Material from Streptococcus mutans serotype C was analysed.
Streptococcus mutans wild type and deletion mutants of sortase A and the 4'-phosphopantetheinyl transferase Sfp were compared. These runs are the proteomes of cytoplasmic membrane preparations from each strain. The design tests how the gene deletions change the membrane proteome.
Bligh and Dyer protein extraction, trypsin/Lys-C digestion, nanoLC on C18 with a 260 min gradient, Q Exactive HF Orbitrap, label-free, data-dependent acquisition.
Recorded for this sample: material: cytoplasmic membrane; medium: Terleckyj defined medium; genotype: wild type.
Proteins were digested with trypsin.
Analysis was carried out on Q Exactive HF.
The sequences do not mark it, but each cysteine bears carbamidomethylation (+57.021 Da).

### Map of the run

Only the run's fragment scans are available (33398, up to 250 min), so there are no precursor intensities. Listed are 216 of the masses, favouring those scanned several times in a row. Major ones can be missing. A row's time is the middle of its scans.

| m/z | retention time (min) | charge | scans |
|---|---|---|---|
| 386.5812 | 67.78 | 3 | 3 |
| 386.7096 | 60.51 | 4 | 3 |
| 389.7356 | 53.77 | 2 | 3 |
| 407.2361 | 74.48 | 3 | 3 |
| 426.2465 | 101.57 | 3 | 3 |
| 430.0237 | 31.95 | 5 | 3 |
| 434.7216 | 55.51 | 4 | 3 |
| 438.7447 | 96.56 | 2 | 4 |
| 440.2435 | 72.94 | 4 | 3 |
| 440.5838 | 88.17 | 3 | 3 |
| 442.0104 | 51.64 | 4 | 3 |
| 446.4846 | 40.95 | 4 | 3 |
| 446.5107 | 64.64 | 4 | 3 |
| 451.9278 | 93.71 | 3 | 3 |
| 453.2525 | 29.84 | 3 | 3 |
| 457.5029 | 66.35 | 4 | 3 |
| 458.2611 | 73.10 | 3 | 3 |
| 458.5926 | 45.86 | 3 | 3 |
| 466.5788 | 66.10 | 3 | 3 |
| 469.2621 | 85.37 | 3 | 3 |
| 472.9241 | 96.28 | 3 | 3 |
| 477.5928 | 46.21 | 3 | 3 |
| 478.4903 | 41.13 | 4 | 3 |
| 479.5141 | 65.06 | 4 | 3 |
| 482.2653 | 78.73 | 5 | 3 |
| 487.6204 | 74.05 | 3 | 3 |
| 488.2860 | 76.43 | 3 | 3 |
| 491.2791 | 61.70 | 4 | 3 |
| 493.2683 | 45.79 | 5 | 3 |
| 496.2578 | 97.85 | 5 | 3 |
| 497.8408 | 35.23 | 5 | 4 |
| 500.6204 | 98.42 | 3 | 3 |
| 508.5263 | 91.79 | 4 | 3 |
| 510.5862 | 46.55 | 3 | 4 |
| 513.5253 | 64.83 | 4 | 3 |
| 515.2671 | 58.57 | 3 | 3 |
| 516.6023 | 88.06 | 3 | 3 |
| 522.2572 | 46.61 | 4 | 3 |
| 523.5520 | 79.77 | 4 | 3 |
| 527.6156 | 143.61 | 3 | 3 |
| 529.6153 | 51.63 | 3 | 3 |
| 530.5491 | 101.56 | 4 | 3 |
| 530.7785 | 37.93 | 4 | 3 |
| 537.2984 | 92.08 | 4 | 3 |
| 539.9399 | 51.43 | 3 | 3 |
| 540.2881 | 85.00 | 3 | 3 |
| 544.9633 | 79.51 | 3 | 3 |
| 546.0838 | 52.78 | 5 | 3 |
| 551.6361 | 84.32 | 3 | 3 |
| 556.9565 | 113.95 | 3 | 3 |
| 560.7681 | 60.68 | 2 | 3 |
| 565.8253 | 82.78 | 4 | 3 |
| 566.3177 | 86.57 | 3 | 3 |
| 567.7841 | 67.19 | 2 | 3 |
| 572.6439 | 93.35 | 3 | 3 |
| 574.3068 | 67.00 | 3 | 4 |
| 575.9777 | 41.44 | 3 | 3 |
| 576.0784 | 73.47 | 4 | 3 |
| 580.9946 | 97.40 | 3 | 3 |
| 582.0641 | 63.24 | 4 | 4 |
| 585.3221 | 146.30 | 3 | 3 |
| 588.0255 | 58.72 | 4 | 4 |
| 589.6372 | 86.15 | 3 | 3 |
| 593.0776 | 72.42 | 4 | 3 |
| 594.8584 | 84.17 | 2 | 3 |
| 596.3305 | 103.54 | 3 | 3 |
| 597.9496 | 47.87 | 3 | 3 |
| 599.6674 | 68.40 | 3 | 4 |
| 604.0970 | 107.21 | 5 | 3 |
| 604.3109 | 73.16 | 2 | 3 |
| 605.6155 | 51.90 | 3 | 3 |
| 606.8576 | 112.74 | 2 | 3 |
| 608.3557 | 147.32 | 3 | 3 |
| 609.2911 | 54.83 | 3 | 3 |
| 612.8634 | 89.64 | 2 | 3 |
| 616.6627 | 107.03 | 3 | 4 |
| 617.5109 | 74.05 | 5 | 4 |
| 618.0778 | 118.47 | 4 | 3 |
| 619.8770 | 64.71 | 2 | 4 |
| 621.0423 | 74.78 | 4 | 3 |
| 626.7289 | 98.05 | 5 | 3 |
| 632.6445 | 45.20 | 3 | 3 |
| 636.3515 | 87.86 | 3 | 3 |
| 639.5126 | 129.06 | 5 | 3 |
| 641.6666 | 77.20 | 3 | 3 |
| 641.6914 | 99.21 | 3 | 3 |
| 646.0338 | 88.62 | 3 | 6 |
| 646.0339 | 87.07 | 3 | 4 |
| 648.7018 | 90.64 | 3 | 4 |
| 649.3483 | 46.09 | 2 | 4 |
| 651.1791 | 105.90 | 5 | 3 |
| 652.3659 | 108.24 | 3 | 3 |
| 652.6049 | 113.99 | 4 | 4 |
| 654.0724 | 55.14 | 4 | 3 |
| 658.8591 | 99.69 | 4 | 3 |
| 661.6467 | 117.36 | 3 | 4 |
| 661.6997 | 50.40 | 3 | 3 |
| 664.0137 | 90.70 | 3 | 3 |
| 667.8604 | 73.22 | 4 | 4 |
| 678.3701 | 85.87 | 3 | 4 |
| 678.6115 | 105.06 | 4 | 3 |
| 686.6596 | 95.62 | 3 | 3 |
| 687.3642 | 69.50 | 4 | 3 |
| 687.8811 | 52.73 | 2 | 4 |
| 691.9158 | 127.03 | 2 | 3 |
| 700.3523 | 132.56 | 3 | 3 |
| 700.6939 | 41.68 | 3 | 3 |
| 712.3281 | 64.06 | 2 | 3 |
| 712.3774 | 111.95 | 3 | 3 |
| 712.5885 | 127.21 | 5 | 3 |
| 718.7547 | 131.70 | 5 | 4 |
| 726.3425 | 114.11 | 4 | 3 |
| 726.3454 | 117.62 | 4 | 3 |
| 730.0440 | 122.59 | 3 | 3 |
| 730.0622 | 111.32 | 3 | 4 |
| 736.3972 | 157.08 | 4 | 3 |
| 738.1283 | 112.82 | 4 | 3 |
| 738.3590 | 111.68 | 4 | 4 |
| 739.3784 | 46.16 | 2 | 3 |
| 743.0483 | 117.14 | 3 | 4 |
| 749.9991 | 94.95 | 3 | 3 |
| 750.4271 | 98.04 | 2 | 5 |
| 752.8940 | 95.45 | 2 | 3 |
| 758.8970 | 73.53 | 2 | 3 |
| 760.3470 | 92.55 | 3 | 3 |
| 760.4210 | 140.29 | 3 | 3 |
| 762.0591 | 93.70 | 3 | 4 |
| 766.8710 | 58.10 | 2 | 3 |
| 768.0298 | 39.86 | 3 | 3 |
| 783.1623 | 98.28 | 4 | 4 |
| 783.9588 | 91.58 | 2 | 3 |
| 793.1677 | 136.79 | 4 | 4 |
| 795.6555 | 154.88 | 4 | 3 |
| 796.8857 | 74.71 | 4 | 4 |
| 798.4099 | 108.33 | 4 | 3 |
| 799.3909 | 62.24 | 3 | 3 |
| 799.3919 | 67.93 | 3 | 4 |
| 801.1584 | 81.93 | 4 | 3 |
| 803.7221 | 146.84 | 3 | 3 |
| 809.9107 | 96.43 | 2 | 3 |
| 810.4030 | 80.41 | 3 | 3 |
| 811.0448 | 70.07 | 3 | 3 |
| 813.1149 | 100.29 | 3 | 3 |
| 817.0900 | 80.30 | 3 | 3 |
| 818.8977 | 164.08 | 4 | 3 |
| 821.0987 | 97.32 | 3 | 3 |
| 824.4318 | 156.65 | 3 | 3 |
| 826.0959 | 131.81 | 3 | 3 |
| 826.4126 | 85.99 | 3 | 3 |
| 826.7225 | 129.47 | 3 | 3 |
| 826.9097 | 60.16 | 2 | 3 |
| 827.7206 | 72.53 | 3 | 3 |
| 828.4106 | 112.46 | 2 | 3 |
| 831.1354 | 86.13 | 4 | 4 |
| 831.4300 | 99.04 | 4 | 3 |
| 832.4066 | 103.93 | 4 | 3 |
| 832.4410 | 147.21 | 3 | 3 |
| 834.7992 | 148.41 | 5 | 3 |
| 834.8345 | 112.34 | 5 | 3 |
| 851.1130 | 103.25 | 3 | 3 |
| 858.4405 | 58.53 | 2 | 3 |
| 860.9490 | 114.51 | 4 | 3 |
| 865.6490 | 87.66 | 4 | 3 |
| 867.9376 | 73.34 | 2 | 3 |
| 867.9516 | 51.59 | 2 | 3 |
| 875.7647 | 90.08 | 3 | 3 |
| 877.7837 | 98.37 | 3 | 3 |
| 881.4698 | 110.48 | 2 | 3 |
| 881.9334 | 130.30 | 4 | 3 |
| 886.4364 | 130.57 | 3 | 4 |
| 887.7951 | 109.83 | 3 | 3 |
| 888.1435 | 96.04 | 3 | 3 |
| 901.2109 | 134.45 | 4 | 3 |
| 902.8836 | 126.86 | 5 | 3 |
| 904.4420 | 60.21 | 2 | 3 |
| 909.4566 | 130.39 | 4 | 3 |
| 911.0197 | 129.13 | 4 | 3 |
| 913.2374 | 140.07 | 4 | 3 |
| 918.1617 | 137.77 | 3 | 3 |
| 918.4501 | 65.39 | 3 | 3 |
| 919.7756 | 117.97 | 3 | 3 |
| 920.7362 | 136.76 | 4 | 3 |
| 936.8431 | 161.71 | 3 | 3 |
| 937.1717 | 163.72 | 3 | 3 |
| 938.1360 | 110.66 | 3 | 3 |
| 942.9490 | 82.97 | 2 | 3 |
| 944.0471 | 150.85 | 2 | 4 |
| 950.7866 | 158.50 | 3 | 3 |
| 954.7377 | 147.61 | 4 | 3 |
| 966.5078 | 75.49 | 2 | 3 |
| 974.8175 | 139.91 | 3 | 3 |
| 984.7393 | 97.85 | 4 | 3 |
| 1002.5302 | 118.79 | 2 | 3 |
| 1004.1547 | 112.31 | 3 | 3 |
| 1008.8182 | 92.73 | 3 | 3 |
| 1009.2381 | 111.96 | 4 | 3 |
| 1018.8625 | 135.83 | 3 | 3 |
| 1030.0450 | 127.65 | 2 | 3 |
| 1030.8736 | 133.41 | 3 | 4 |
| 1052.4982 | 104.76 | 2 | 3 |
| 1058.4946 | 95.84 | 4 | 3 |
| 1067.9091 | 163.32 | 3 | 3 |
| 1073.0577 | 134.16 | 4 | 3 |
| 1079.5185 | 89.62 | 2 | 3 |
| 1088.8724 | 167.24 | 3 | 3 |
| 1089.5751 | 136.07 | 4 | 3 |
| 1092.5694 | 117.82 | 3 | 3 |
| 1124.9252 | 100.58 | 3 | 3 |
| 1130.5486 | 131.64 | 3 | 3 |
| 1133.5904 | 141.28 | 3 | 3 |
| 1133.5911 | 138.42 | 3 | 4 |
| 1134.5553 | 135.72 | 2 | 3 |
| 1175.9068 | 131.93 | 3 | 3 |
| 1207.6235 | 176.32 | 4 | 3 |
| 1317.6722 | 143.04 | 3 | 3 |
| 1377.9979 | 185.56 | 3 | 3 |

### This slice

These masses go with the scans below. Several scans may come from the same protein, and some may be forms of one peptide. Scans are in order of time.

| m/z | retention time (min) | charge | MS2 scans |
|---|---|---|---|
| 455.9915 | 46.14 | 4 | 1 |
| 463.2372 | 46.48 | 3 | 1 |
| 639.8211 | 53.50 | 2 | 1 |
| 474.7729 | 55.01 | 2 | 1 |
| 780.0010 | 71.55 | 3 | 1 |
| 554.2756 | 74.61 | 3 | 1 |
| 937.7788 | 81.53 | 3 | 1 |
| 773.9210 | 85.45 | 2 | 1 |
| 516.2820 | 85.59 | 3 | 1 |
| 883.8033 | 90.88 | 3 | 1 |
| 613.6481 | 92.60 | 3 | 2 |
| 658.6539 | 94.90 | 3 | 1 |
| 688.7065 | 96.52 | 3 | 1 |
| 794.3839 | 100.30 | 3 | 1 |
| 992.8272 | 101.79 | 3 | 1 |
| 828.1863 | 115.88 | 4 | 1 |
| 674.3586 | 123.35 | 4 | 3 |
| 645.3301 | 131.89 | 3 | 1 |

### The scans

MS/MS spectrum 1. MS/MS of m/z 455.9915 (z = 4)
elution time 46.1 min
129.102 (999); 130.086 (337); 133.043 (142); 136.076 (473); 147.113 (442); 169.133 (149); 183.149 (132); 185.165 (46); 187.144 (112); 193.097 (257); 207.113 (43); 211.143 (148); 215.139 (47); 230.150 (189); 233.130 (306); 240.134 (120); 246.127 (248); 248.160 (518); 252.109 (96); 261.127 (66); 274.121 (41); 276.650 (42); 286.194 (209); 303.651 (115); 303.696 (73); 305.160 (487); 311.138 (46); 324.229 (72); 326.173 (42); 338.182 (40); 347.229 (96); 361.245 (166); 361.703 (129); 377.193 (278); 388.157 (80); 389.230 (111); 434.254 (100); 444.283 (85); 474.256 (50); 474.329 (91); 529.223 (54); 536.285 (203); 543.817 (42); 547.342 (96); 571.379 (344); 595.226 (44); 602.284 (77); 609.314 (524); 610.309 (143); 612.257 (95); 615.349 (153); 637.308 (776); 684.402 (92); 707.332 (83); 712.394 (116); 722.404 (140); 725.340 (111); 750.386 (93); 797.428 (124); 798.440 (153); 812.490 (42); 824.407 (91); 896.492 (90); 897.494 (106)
Annotated peaks: y1-H2O = 129.102; y1-NH3 = 130.086; imm C(cam) = 133.043; imm Y = 136.076; y1 = 147.113; a2 = 193.097; y2-H2O = 230.150; y2 = 248.160; internal HSI = 338.182; y3 = 347.229; b3 = 377.193; y9++ = 536.285; y5 = 547.342; a5 = 609.314; b5 = 637.308; y6 = 684.402; b6 = 750.386; y7 = 798.440
Top candidate: GYRPYICLNHSIVTK (high)
Probable second peptide in the scan: KAHPYSIVIPPPNVTGK/4 at m/z 455.26, with b4 = 434.254; y6 = 615.349; y7 = 712.394; b7 = 797.428; b8 = 896.492

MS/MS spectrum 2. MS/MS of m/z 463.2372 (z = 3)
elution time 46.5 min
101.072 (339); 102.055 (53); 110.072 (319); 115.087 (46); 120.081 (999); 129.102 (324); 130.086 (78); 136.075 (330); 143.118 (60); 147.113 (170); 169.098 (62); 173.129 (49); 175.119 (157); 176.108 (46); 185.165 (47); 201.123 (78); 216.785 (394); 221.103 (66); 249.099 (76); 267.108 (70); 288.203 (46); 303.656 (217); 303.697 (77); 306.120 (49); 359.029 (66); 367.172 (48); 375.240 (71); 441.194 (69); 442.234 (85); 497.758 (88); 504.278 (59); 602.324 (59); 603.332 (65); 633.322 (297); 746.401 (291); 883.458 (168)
Annotated peaks: a2 = 101.072; imm E = 102.055; imm H = 110.072; imm F = 120.081; internal SL-CO = 173.129; y1 = 175.119; internal SL = 201.123; y2 = 288.203; internal TQH = 367.172; y3 = 375.240; y7++ = 442.234; y8-NH3++ = 497.758; y4 = 504.278; y5 = 633.322; y6 = 746.401; y7 = 883.458
Top candidate: GAFTQHIEESLR (high)

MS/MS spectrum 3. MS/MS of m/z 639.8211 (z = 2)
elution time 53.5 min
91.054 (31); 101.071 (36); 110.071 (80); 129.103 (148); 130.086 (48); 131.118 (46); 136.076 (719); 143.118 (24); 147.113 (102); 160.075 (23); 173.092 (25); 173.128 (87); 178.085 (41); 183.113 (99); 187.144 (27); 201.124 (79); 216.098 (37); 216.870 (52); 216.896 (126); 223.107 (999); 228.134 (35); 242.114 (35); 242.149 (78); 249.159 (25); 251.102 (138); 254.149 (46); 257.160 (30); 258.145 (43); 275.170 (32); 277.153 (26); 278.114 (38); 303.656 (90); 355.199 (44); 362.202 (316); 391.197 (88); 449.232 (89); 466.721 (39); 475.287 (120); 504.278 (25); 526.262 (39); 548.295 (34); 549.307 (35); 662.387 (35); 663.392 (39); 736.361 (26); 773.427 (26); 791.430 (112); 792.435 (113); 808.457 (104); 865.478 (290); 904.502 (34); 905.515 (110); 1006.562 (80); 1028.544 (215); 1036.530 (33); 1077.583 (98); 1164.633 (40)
Annotated peaks: imm Q = 101.071; y1-H2O = 129.103; y1-NH3 = 130.086; imm Y = 136.076; y1 = 147.113; internal IS-CO = 173.128; internal IS-H2O = 183.113; internal IS = 201.124; internal SQ = 216.098; a2 = 223.107; internal GGL = 228.134; internal LY-CO = 249.159; b2 = 251.102; y2-H2O = 257.160; y2-NH3 = 258.145; y2 = 275.170; internal LY = 277.153; internal YGG = 278.114; y3 = 362.202; internal YGGL = 391.197; y4 = 475.287; y7-NH3 = 791.430; y7-NH3 iso1 = 792.435; y7 = 808.457; y8 = 865.478; y9 = 1028.544
Top candidate: SYYGGLYISQK (high)

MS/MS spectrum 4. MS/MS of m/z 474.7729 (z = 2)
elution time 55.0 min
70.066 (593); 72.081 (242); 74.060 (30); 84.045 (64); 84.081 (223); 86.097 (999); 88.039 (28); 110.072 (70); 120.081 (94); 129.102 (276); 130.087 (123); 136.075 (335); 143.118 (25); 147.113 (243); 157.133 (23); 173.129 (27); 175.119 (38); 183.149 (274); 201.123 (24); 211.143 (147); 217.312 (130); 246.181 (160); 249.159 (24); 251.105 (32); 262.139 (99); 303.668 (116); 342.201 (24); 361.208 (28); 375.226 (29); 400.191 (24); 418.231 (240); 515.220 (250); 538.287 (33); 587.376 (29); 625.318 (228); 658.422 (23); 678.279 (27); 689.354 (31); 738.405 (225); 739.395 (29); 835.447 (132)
Annotated peaks: imm P = 70.066; imm K-NH3 = 84.081; imm L/I = 86.097; imm D = 88.039; y1-H2O = 129.102; y1-NH3 = 130.087; imm Y = 136.075; y1 = 147.113; internal LS-CO = 173.129; a2 = 183.149; internal LS = 201.123; b2 = 211.143; internal SY = 251.105; y2 = 262.139; y3 = 375.226; y7++ = 418.231; y4 = 538.287; y5 = 625.318; internal PLSYLD = 689.354; y6 = 738.405; y7 = 835.447
Top candidate: LPLSYLDK (high)
Probable second peptide in the scan: RNEDYSALLDVK/3 at m/z 474.91, with y2 = 246.181; y3 = 361.208; b3 = 400.191; b4 = 515.220; y5 = 587.376; b5 = 678.279

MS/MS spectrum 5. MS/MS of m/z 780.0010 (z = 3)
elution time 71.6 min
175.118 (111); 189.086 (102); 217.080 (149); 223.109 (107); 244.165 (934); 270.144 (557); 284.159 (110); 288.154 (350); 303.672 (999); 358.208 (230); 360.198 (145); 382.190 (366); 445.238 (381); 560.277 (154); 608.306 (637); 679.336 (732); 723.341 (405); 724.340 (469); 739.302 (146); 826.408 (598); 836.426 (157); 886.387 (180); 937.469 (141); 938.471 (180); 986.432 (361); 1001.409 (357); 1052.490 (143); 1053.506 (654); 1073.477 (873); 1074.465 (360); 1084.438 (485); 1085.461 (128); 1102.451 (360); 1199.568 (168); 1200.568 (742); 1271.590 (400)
Annotated peaks: internal DT-CO = 189.086; internal DT = 217.080; y2 = 244.165; y3 = 358.208; b3 = 382.190; y4 = 445.238; y5 = 608.306; y6 = 679.336; y7 = 826.408; b9 = 886.387; y8 = 986.432; b10 = 1001.409; y9 = 1073.477; a11 = 1074.465; b11-H2O = 1084.438; b11 = 1102.451
Top candidate: MLHAN(deam)GGGFDTYSCFAYSNPK (fairly high)

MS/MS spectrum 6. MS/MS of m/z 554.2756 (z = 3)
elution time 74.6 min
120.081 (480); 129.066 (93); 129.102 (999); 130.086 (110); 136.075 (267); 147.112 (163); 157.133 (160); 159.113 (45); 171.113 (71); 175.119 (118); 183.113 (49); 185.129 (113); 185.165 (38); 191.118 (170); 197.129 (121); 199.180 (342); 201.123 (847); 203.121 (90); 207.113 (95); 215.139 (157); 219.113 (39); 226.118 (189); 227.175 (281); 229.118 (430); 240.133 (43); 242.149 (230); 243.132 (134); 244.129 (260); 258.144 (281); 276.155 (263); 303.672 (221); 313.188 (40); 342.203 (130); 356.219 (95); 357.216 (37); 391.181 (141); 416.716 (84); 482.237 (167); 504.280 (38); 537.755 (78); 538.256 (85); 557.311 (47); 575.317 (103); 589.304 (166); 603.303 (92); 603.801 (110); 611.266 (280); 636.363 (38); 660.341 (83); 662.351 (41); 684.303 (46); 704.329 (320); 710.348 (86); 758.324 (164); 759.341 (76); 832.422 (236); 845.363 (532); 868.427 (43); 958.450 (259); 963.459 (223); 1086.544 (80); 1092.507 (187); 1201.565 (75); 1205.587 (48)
Annotated peaks: imm F = 120.081; b2 = 129.066; y1-H2O = 129.102; y1-NH3 = 130.086; imm Y = 136.075; y1 = 147.112; b3 = 242.149; y2-H2O = 258.144; y2 = 276.155; b4 = 313.188; y3 = 391.181; internal FDKI = 504.280; y5 = 611.266; y12++ = 710.348; y7 = 845.363; y8 = 958.450; y9 = 1086.544; y10 = 1201.565
Top candidate: GAIAFDKISFGYDEK (fairly high)

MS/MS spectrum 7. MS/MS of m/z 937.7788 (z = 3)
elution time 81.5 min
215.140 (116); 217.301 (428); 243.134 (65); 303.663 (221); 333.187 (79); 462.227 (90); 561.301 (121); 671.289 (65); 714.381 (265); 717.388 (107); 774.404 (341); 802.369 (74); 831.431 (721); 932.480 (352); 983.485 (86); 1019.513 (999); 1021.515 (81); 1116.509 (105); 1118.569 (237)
Annotated peaks: -
Top candidate: none found
Several fragments fit a peptide of similar m/z: EIESETLSNLADSDSTVSTGGGVVESAR/3 at m/z 937.45, with b2 = 243.134; y3 = 333.187; y4 = 462.227; y5 = 561.301; y7 = 717.388; y9 = 831.431; y10 = 932.480; y11 = 1019.513

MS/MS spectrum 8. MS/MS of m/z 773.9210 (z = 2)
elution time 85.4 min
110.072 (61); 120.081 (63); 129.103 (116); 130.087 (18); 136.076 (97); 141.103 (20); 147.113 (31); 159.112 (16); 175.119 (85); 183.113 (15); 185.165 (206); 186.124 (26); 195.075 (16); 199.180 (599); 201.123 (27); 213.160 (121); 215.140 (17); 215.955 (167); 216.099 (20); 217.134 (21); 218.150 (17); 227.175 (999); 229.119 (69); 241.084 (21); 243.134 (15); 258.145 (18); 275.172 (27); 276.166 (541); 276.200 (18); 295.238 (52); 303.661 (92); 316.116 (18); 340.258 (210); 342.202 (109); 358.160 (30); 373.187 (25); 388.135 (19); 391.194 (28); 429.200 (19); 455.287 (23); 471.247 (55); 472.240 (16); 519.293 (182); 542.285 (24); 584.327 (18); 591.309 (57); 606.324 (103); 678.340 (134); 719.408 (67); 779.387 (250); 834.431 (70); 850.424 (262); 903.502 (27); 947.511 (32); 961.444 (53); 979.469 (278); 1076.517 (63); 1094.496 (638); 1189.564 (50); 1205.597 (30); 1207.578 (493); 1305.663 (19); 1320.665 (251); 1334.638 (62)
Annotated peaks: y1 = 175.119; internal SI-H2O = 183.113; a2 = 199.180; internal SI = 201.123; b2 = 227.175; internal LD = 229.119; y2 = 276.166; internal DEA = 316.116; b3 = 340.258; internal LDE = 358.160; y3-H2O = 373.187; y3 = 391.194; internal LDEA = 429.200; internal LILD = 455.287; y5 = 591.309; y6 = 678.340; y7 = 779.387; y8 = 850.424; y9 = 979.469; y10 = 1094.496; y11-H2O = 1189.564; y11 = 1207.578; y12 = 1320.665
Top candidate: ILILDEATSSIDTR (high)
Probable second peptide in the scan: LVEEELDLSPFQK/2 at m/z 773.90, with y1 = 147.113; b2 = 213.160; y2 = 275.172; b3 = 342.202; b4 = 471.247; y4 = 519.293; y5 = 606.324; y6 = 719.408; y7 = 834.431; y10 = 1205.597; y11 = 1334.638

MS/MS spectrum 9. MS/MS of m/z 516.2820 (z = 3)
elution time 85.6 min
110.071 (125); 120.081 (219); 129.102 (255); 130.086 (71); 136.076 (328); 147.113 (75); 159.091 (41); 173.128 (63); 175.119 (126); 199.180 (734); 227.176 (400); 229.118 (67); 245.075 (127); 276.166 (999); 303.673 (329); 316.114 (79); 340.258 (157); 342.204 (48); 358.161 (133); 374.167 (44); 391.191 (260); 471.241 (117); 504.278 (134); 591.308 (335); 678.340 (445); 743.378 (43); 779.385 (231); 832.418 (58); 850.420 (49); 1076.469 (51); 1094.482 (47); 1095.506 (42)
Same neutral mass as scan 8, at another charge and at about the same time. Recurring here: that scan's y1, y2, y3, y5, y6, y7, y8 and y10.
Annotated peaks: y1 = 175.119; a2 = 199.180; b2 = 227.176; internal LD = 229.118; internal DE = 245.075; y2 = 276.166; internal DEA = 316.114; b3 = 340.258; internal ILD = 342.204; internal LDE = 358.161; y3-NH3 = 374.167; y3 = 391.191; internal ILDE = 471.241; y4 = 504.278; y5 = 591.308; y6 = 678.340; y7 = 779.385; y8-H2O = 832.418; y8 = 850.420; y10-H2O = 1076.469; y10 = 1094.482
Top candidate: ILILDEATSSIDTR (high)

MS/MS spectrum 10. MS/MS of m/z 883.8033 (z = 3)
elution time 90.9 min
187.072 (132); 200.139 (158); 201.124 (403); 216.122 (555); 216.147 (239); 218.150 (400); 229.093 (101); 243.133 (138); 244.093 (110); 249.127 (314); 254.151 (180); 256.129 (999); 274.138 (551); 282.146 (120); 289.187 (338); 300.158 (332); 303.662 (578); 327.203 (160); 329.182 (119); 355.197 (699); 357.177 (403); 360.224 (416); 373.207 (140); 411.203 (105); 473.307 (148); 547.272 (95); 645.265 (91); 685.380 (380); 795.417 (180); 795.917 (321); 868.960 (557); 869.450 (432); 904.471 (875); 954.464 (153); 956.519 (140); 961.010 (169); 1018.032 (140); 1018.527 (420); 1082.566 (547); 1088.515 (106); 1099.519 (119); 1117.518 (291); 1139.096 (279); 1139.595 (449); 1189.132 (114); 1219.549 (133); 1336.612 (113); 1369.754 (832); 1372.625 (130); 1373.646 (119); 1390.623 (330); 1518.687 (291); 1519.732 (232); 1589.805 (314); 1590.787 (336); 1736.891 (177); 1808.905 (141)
Annotated peaks: y2-H2O = 200.139; y2-NH3 = 201.124; y2 = 218.150; internal LE = 243.133; internal EN = 244.093; b3-H2O = 256.129; b3 = 274.138; y3 = 289.187; internal IAAA = 327.203; b4-H2O = 355.197; internal LEN = 357.177; y4 = 360.224; b4 = 373.207; y5 = 473.307; y13++ = 685.380; y15++ = 795.417; y15++ iso1 = 795.917; y16++ = 868.960; y17++ = 904.471; y18++ = 961.010; y19++ = 1018.032; y20++ = 1082.566; y21++ = 1139.096; y21++ iso1 = 1139.595; y13 = 1369.754; y15 = 1589.805; y16 = 1736.891
Top candidate: TATVLENIAFGYPEASREQVIAAAK (high)

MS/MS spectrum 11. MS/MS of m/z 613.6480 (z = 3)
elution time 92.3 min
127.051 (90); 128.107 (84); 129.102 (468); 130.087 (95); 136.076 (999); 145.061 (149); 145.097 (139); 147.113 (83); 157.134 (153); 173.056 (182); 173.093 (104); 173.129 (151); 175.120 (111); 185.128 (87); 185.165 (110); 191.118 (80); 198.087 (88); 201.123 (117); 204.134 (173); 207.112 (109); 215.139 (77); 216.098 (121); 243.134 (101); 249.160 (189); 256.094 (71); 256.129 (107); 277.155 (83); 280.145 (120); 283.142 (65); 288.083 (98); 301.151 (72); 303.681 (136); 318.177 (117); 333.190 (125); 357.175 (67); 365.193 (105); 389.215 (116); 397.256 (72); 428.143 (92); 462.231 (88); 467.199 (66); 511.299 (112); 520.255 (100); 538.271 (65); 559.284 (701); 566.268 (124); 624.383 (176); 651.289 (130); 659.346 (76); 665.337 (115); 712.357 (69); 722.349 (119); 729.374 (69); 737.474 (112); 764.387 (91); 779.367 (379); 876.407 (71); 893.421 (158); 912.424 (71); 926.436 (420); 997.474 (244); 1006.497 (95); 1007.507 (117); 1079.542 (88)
Against scan 10, this peptide measures about 810.47 Da lighter. Shifted by that mass, divided by the ion's charge: that scan's y13 to 559.284 (y5 here), y13++ to 280.145 (y5++ here), y16 to 926.436 (y8 here).
Annotated peaks: imm Y = 136.076; a2 = 145.097; internal IA-CO = 157.134; b2 = 173.093; internal TV-CO = 173.129; y1 = 175.120; internal IA = 185.128; internal TV = 201.123; internal LE-CO = 215.139; internal LE = 243.134; b3-H2O = 256.129; y5++ = 280.145; y3 = 333.190; internal LEN = 357.175; y4 = 462.231; y5 = 559.284; b7-NH3 = 712.357; y6 = 722.349; b7 = 729.374; y7 = 779.367; y8 = 926.436; y9 = 997.474
Top candidate: TATVLENIAFGYPEASR (high)
Probable second peptide in the scan: DGDSAYLVTNNHVVKDAEKLEIMMANGK/5 at m/z 613.30, with y1 = 147.113; b2 = 173.056; y2 = 204.134; b3 = 288.083; y3 = 318.177; y4 = 389.215; y5 = 520.255; y8 = 893.421

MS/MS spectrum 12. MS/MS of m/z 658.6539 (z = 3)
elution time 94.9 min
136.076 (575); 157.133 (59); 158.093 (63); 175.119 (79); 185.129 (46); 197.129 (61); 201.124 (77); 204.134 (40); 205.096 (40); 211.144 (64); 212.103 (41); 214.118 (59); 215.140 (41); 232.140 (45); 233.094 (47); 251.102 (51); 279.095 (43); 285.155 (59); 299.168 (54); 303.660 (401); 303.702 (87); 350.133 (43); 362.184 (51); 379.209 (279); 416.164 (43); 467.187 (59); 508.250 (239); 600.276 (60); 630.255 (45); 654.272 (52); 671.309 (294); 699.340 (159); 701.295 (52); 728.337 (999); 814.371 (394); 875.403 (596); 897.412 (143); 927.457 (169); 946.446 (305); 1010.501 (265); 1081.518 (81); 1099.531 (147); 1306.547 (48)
Annotated peaks: imm Y = 136.076; a2 = 157.133; y1-NH3 = 158.093; y1 = 175.119; b2 = 185.129; internal LT-H2O = 197.129; internal FG = 205.096; internal LT = 215.140; y2 = 232.140; internal GYE = 350.133; y3-NH3 = 362.184; y3 = 379.209; internal HDVD = 467.187; y4 = 508.250; b5 = 600.276; y5 = 671.309; b6 = 699.340; y6 = 728.337; b7 = 814.371; y7 = 875.403; b8 = 927.457; y8 = 946.446; b9-H2O = 1010.501; b10-H2O = 1081.518; b10 = 1099.531
Top candidate: LAYHDVDLTAFGYEFGR (high)

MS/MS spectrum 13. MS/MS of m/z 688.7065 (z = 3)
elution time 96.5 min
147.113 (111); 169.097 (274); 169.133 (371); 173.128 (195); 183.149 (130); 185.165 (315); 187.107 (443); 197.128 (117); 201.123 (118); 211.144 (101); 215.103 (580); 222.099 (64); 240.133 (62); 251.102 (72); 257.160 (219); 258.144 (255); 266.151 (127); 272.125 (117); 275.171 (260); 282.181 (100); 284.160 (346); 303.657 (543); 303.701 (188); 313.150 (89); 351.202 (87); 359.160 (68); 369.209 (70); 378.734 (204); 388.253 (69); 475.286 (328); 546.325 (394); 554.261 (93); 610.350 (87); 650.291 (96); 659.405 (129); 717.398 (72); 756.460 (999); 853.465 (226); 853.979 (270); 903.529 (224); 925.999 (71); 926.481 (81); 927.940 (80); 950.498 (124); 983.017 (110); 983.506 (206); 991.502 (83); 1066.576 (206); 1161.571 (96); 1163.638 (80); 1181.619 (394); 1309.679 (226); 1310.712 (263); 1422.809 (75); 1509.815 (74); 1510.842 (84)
Annotated peaks: y1 = 147.113; internal PV-CO = 169.133; internal SI-CO = 173.128; internal PL-CO = 183.149; a2 = 187.107; internal PV = 197.128; internal SI = 201.123; internal PL = 211.144; b2 = 215.103; y2-H2O = 257.160; y2-NH3 = 258.144; internal SPV-H2O = 266.151; b3 = 272.125; y2 = 275.171; internal PLA = 282.181; internal SPV = 284.160; b4 = 359.160; y7++ = 378.734; y3 = 388.253; y4 = 475.286; y5 = 546.325; internal KDYF = 554.261; y6 = 659.405; y7 = 756.460; y15++ = 853.465; y8 = 903.529; b18-H2O++ = 950.498; y18++ = 983.017; y9 = 1066.576; b11 = 1161.571; y10 = 1181.619; y12 = 1422.809; y13 = 1509.815
Top candidate: VDGSPVSIKDYFPLASLQK (high)

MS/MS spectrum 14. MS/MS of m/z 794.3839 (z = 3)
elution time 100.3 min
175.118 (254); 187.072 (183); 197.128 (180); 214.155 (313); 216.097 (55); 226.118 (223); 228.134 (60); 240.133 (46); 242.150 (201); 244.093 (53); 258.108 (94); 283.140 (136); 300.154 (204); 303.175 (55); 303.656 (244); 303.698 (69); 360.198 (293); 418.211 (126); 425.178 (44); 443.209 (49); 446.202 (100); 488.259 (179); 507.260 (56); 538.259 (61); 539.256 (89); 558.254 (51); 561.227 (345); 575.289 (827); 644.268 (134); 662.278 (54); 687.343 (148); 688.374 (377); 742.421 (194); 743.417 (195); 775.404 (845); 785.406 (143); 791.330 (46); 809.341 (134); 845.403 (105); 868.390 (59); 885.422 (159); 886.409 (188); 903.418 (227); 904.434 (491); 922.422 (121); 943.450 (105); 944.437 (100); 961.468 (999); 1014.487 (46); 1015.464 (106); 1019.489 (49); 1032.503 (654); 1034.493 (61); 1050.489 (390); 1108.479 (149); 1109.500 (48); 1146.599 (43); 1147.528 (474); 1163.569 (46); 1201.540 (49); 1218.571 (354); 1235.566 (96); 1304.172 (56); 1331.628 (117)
Annotated peaks: y1 = 175.118; internal AD = 187.072; a2 = 214.155; internal SQ = 216.097; internal PQ = 226.118; b2 = 242.150; internal DAG = 244.093; internal ADA = 258.108; internal PQG = 283.140; internal LAD = 300.154; y2 = 303.175; y3 = 360.198; internal PQGY = 446.202; y4 = 488.259; b5-NH3 = 507.260; internal PQGYD = 561.227; y5 = 575.289; internal PQGYDT = 662.278; b6 = 687.343; y6 = 688.374; y7 = 775.404; b8 = 903.418; y9-H2O = 943.450; y9-NH3 = 944.437; y9 = 961.468; y10-H2O = 1014.487; y10 = 1032.503; b9 = 1050.489; y11 = 1147.528; b10 = 1163.569; y12-NH3 = 1201.540; y12 = 1218.571; b12-H2O = 1331.628
Top candidate: QLPQGYDTFLADAGESLSQGQR (high)

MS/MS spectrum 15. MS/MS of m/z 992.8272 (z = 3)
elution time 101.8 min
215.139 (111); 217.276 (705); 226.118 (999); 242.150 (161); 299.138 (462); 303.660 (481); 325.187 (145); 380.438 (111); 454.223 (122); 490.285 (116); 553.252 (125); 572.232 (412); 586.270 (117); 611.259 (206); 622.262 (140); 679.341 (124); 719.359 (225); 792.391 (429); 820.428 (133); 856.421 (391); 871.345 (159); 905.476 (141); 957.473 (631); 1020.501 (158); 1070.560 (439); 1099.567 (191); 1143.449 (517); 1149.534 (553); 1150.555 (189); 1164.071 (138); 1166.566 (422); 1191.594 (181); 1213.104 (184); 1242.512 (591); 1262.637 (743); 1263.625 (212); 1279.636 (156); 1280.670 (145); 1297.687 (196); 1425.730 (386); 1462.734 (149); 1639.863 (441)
Annotated peaks: internal GLA = 242.150; a2 = 299.138; internal PQV = 325.187; internal PQVE = 454.223; y7 = 719.359; y15++ = 820.428; y8 = 856.421; y9 = 957.473; y10 = 1070.560; y22++ = 1213.104; y12-NH3 = 1280.670; y12 = 1297.687; y13 = 1425.730; y15 = 1639.863
Top candidate: YYPQVENSENITIQNLLTHTSGLADR (fairly high)
Probable second peptide in the scan: MNHEVMESNAVVSSSIIEDINGMETIK/3 at m/z 993.14, with y4 = 490.285; b5 = 611.259; y7 = 792.391; y9 = 1020.501; b10 = 1143.449; y10 = 1149.534; b11 = 1242.512; y13 = 1462.734

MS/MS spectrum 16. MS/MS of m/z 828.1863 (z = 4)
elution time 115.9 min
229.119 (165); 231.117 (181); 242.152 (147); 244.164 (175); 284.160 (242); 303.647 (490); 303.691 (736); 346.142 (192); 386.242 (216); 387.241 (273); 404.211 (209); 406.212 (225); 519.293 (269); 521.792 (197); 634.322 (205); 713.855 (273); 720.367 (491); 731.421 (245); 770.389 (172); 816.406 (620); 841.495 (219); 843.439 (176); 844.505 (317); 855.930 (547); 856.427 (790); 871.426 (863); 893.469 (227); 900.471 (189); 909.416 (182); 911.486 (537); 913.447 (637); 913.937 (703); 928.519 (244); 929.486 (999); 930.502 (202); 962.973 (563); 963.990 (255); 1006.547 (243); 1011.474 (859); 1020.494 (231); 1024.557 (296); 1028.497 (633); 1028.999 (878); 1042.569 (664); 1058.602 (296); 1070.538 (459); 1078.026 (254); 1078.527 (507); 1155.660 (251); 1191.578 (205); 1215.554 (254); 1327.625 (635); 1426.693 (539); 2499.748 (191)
Annotated peaks: internal DL = 229.119; internal VM = 231.117; b3-H2O = 284.160; internal MVD = 346.142; y3 = 406.212; y4 = 519.293; y5 = 634.322; y12++ = 713.855; y13++ = 770.389; b8 = 816.406; y15++ = 855.930; y15++ iso1 = 856.427; b9-H2O = 911.486; y16++ = 913.447; b9 = 929.486; y17++ = 962.973; b10-H2O = 1024.557; y18++ = 1028.497; y18++ iso1 = 1028.999; b10 = 1042.569; y9 = 1070.538; y19++ = 1078.026; y19++ iso1 = 1078.527; b11 = 1155.660; y11 = 1327.625; y12 = 1426.693
Top candidate: LSTIQSADLILVMVDGNIVEQGNHKDLMQK (high)

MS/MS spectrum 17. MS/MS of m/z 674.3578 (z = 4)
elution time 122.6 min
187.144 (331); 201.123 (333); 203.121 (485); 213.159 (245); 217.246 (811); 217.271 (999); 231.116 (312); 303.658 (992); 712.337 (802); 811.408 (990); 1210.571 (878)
Annotated peaks: b2 = 201.123; internal VM-CO = 203.121; internal LV = 213.159; internal VM = 231.116; y6 = 712.337; y7 = 811.408; y11 = 1210.571
Top candidate: LSTIQSADLILVMVDGNIVEQGNHK (low)

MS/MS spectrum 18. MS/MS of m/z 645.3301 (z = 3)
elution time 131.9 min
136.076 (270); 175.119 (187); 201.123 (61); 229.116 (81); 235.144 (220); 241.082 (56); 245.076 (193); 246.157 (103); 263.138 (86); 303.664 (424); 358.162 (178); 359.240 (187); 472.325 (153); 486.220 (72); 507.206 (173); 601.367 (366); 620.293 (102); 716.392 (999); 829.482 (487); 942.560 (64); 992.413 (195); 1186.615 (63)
Annotated peaks: imm Y = 136.076; y1 = 175.119; internal VE-CO = 201.123; internal VE = 229.116; a2 = 235.144; internal ED = 245.076; y2 = 246.157; b2 = 263.138; internal EDI = 358.162; y3 = 359.240; y4 = 472.325; internal EDIQ = 486.220; b4 = 507.206; y5 = 601.367; b5 = 620.293; y6 = 716.392; y7 = 829.482; y8 = 942.560; b8 = 992.413; y10 = 1186.615
Top candidate: YVEDIQEDLLDELLAR (high)

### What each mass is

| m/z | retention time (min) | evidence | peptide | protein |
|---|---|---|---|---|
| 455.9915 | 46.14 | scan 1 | GYRPYICLNHSIVTK | Type II toxin-antitoxin system PemK/MazF family toxin (A0AAX1K277) |
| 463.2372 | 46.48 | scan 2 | GAFTQHIEESLR | ABC transporter ATP-binding protein (A0AAX1K3S8) |
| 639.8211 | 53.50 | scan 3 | SYYGGLYISQK | Serine hydrolase (A0AAX1K4A0) |
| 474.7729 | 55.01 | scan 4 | LPLSYLDK | ABC transporter ATP-binding protein (A0AAX1K3S8) |
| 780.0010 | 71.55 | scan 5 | MLHAN(deam)GGGFDTYSCFAYSNPK | Serine hydrolase (A0AAX1K4A0) |
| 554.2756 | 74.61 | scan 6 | GAIAFDKISFGYDEK | ABC transporter ATP-binding protein (A0AAX1K3S8) |
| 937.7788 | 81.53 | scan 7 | unlabelled | - |
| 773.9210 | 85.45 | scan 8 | ILILDEATSSIDTR | ABC transporter ATP-binding protein (A0AAX1K3S8) |
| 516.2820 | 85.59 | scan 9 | ILILDEATSSIDTR | ABC transporter ATP-binding protein (A0AAX1K3S8) |
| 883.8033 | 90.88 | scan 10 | TATVLENIAFGYPEASREQVIAAAK | ABC transporter ATP-binding protein (A0AAX1K3S8) |
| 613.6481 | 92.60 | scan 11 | TATVLENIAFGYPEASR | ABC transporter ATP-binding protein (A0AAX1K3S8) |
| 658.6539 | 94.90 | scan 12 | LAYHDVDLTAFGYEFGR | adenosylhomocysteine nucleosidase (A0AAX1K3F0) |
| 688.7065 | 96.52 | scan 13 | VDGSPVSIKDYFPLASLQK | Serine hydrolase (A0AAX1K4A0) |
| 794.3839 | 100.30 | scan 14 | QLPQGYDTFLADAGESLSQGQR | ABC transporter ATP-binding protein (A0AAX1K3S8) |
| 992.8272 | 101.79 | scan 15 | YYPQVENSENITIQNLLTHTSGLADR | Serine hydrolase (A0AAX1K4A0) |
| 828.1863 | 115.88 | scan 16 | LSTIQSADLILVMVDGNIVEQGNHKDLMQK | ABC transporter ATP-binding protein (A0AAX1K3S8) |
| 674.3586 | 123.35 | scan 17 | LSTIQSADLILVMVDGNIVEQGNHK (uncertain) | ABC transporter ATP-binding protein (A0AAX1K3S8), if the peptide is right |
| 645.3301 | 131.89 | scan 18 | YVEDIQEDLLDELLAR | Type II toxin-antitoxin system PemK/MazF family toxin (A0AAX1K277) |

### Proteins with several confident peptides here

- Scans 1 and 18: 2 peptides of Type II toxin-antitoxin system PemK/MazF family toxin (IGS65_008495, A0AAX1K277). These scans cover residues 24-38 and 87-102 of its 110 residues.
- Scans 2, 4, 6, 8, 9, 10, 11, 14 and 16: 8 peptides of ABC transporter ATP-binding protein (IGS65_002855, A0AAX1K3S8). These scans cover residues 108-115, 198-209, 339-353, 428-452, 462-483, 498-511 and 536-565 of its 581 residues. Scan 17 may belong here too.
- Scans 3, 5, 13 and 15: 4 peptides of Serine hydrolase (IGS65_003695, A0AAX1K4A0). These scans cover residues 75-93, 118-143 and 287-318 of its 359 residues.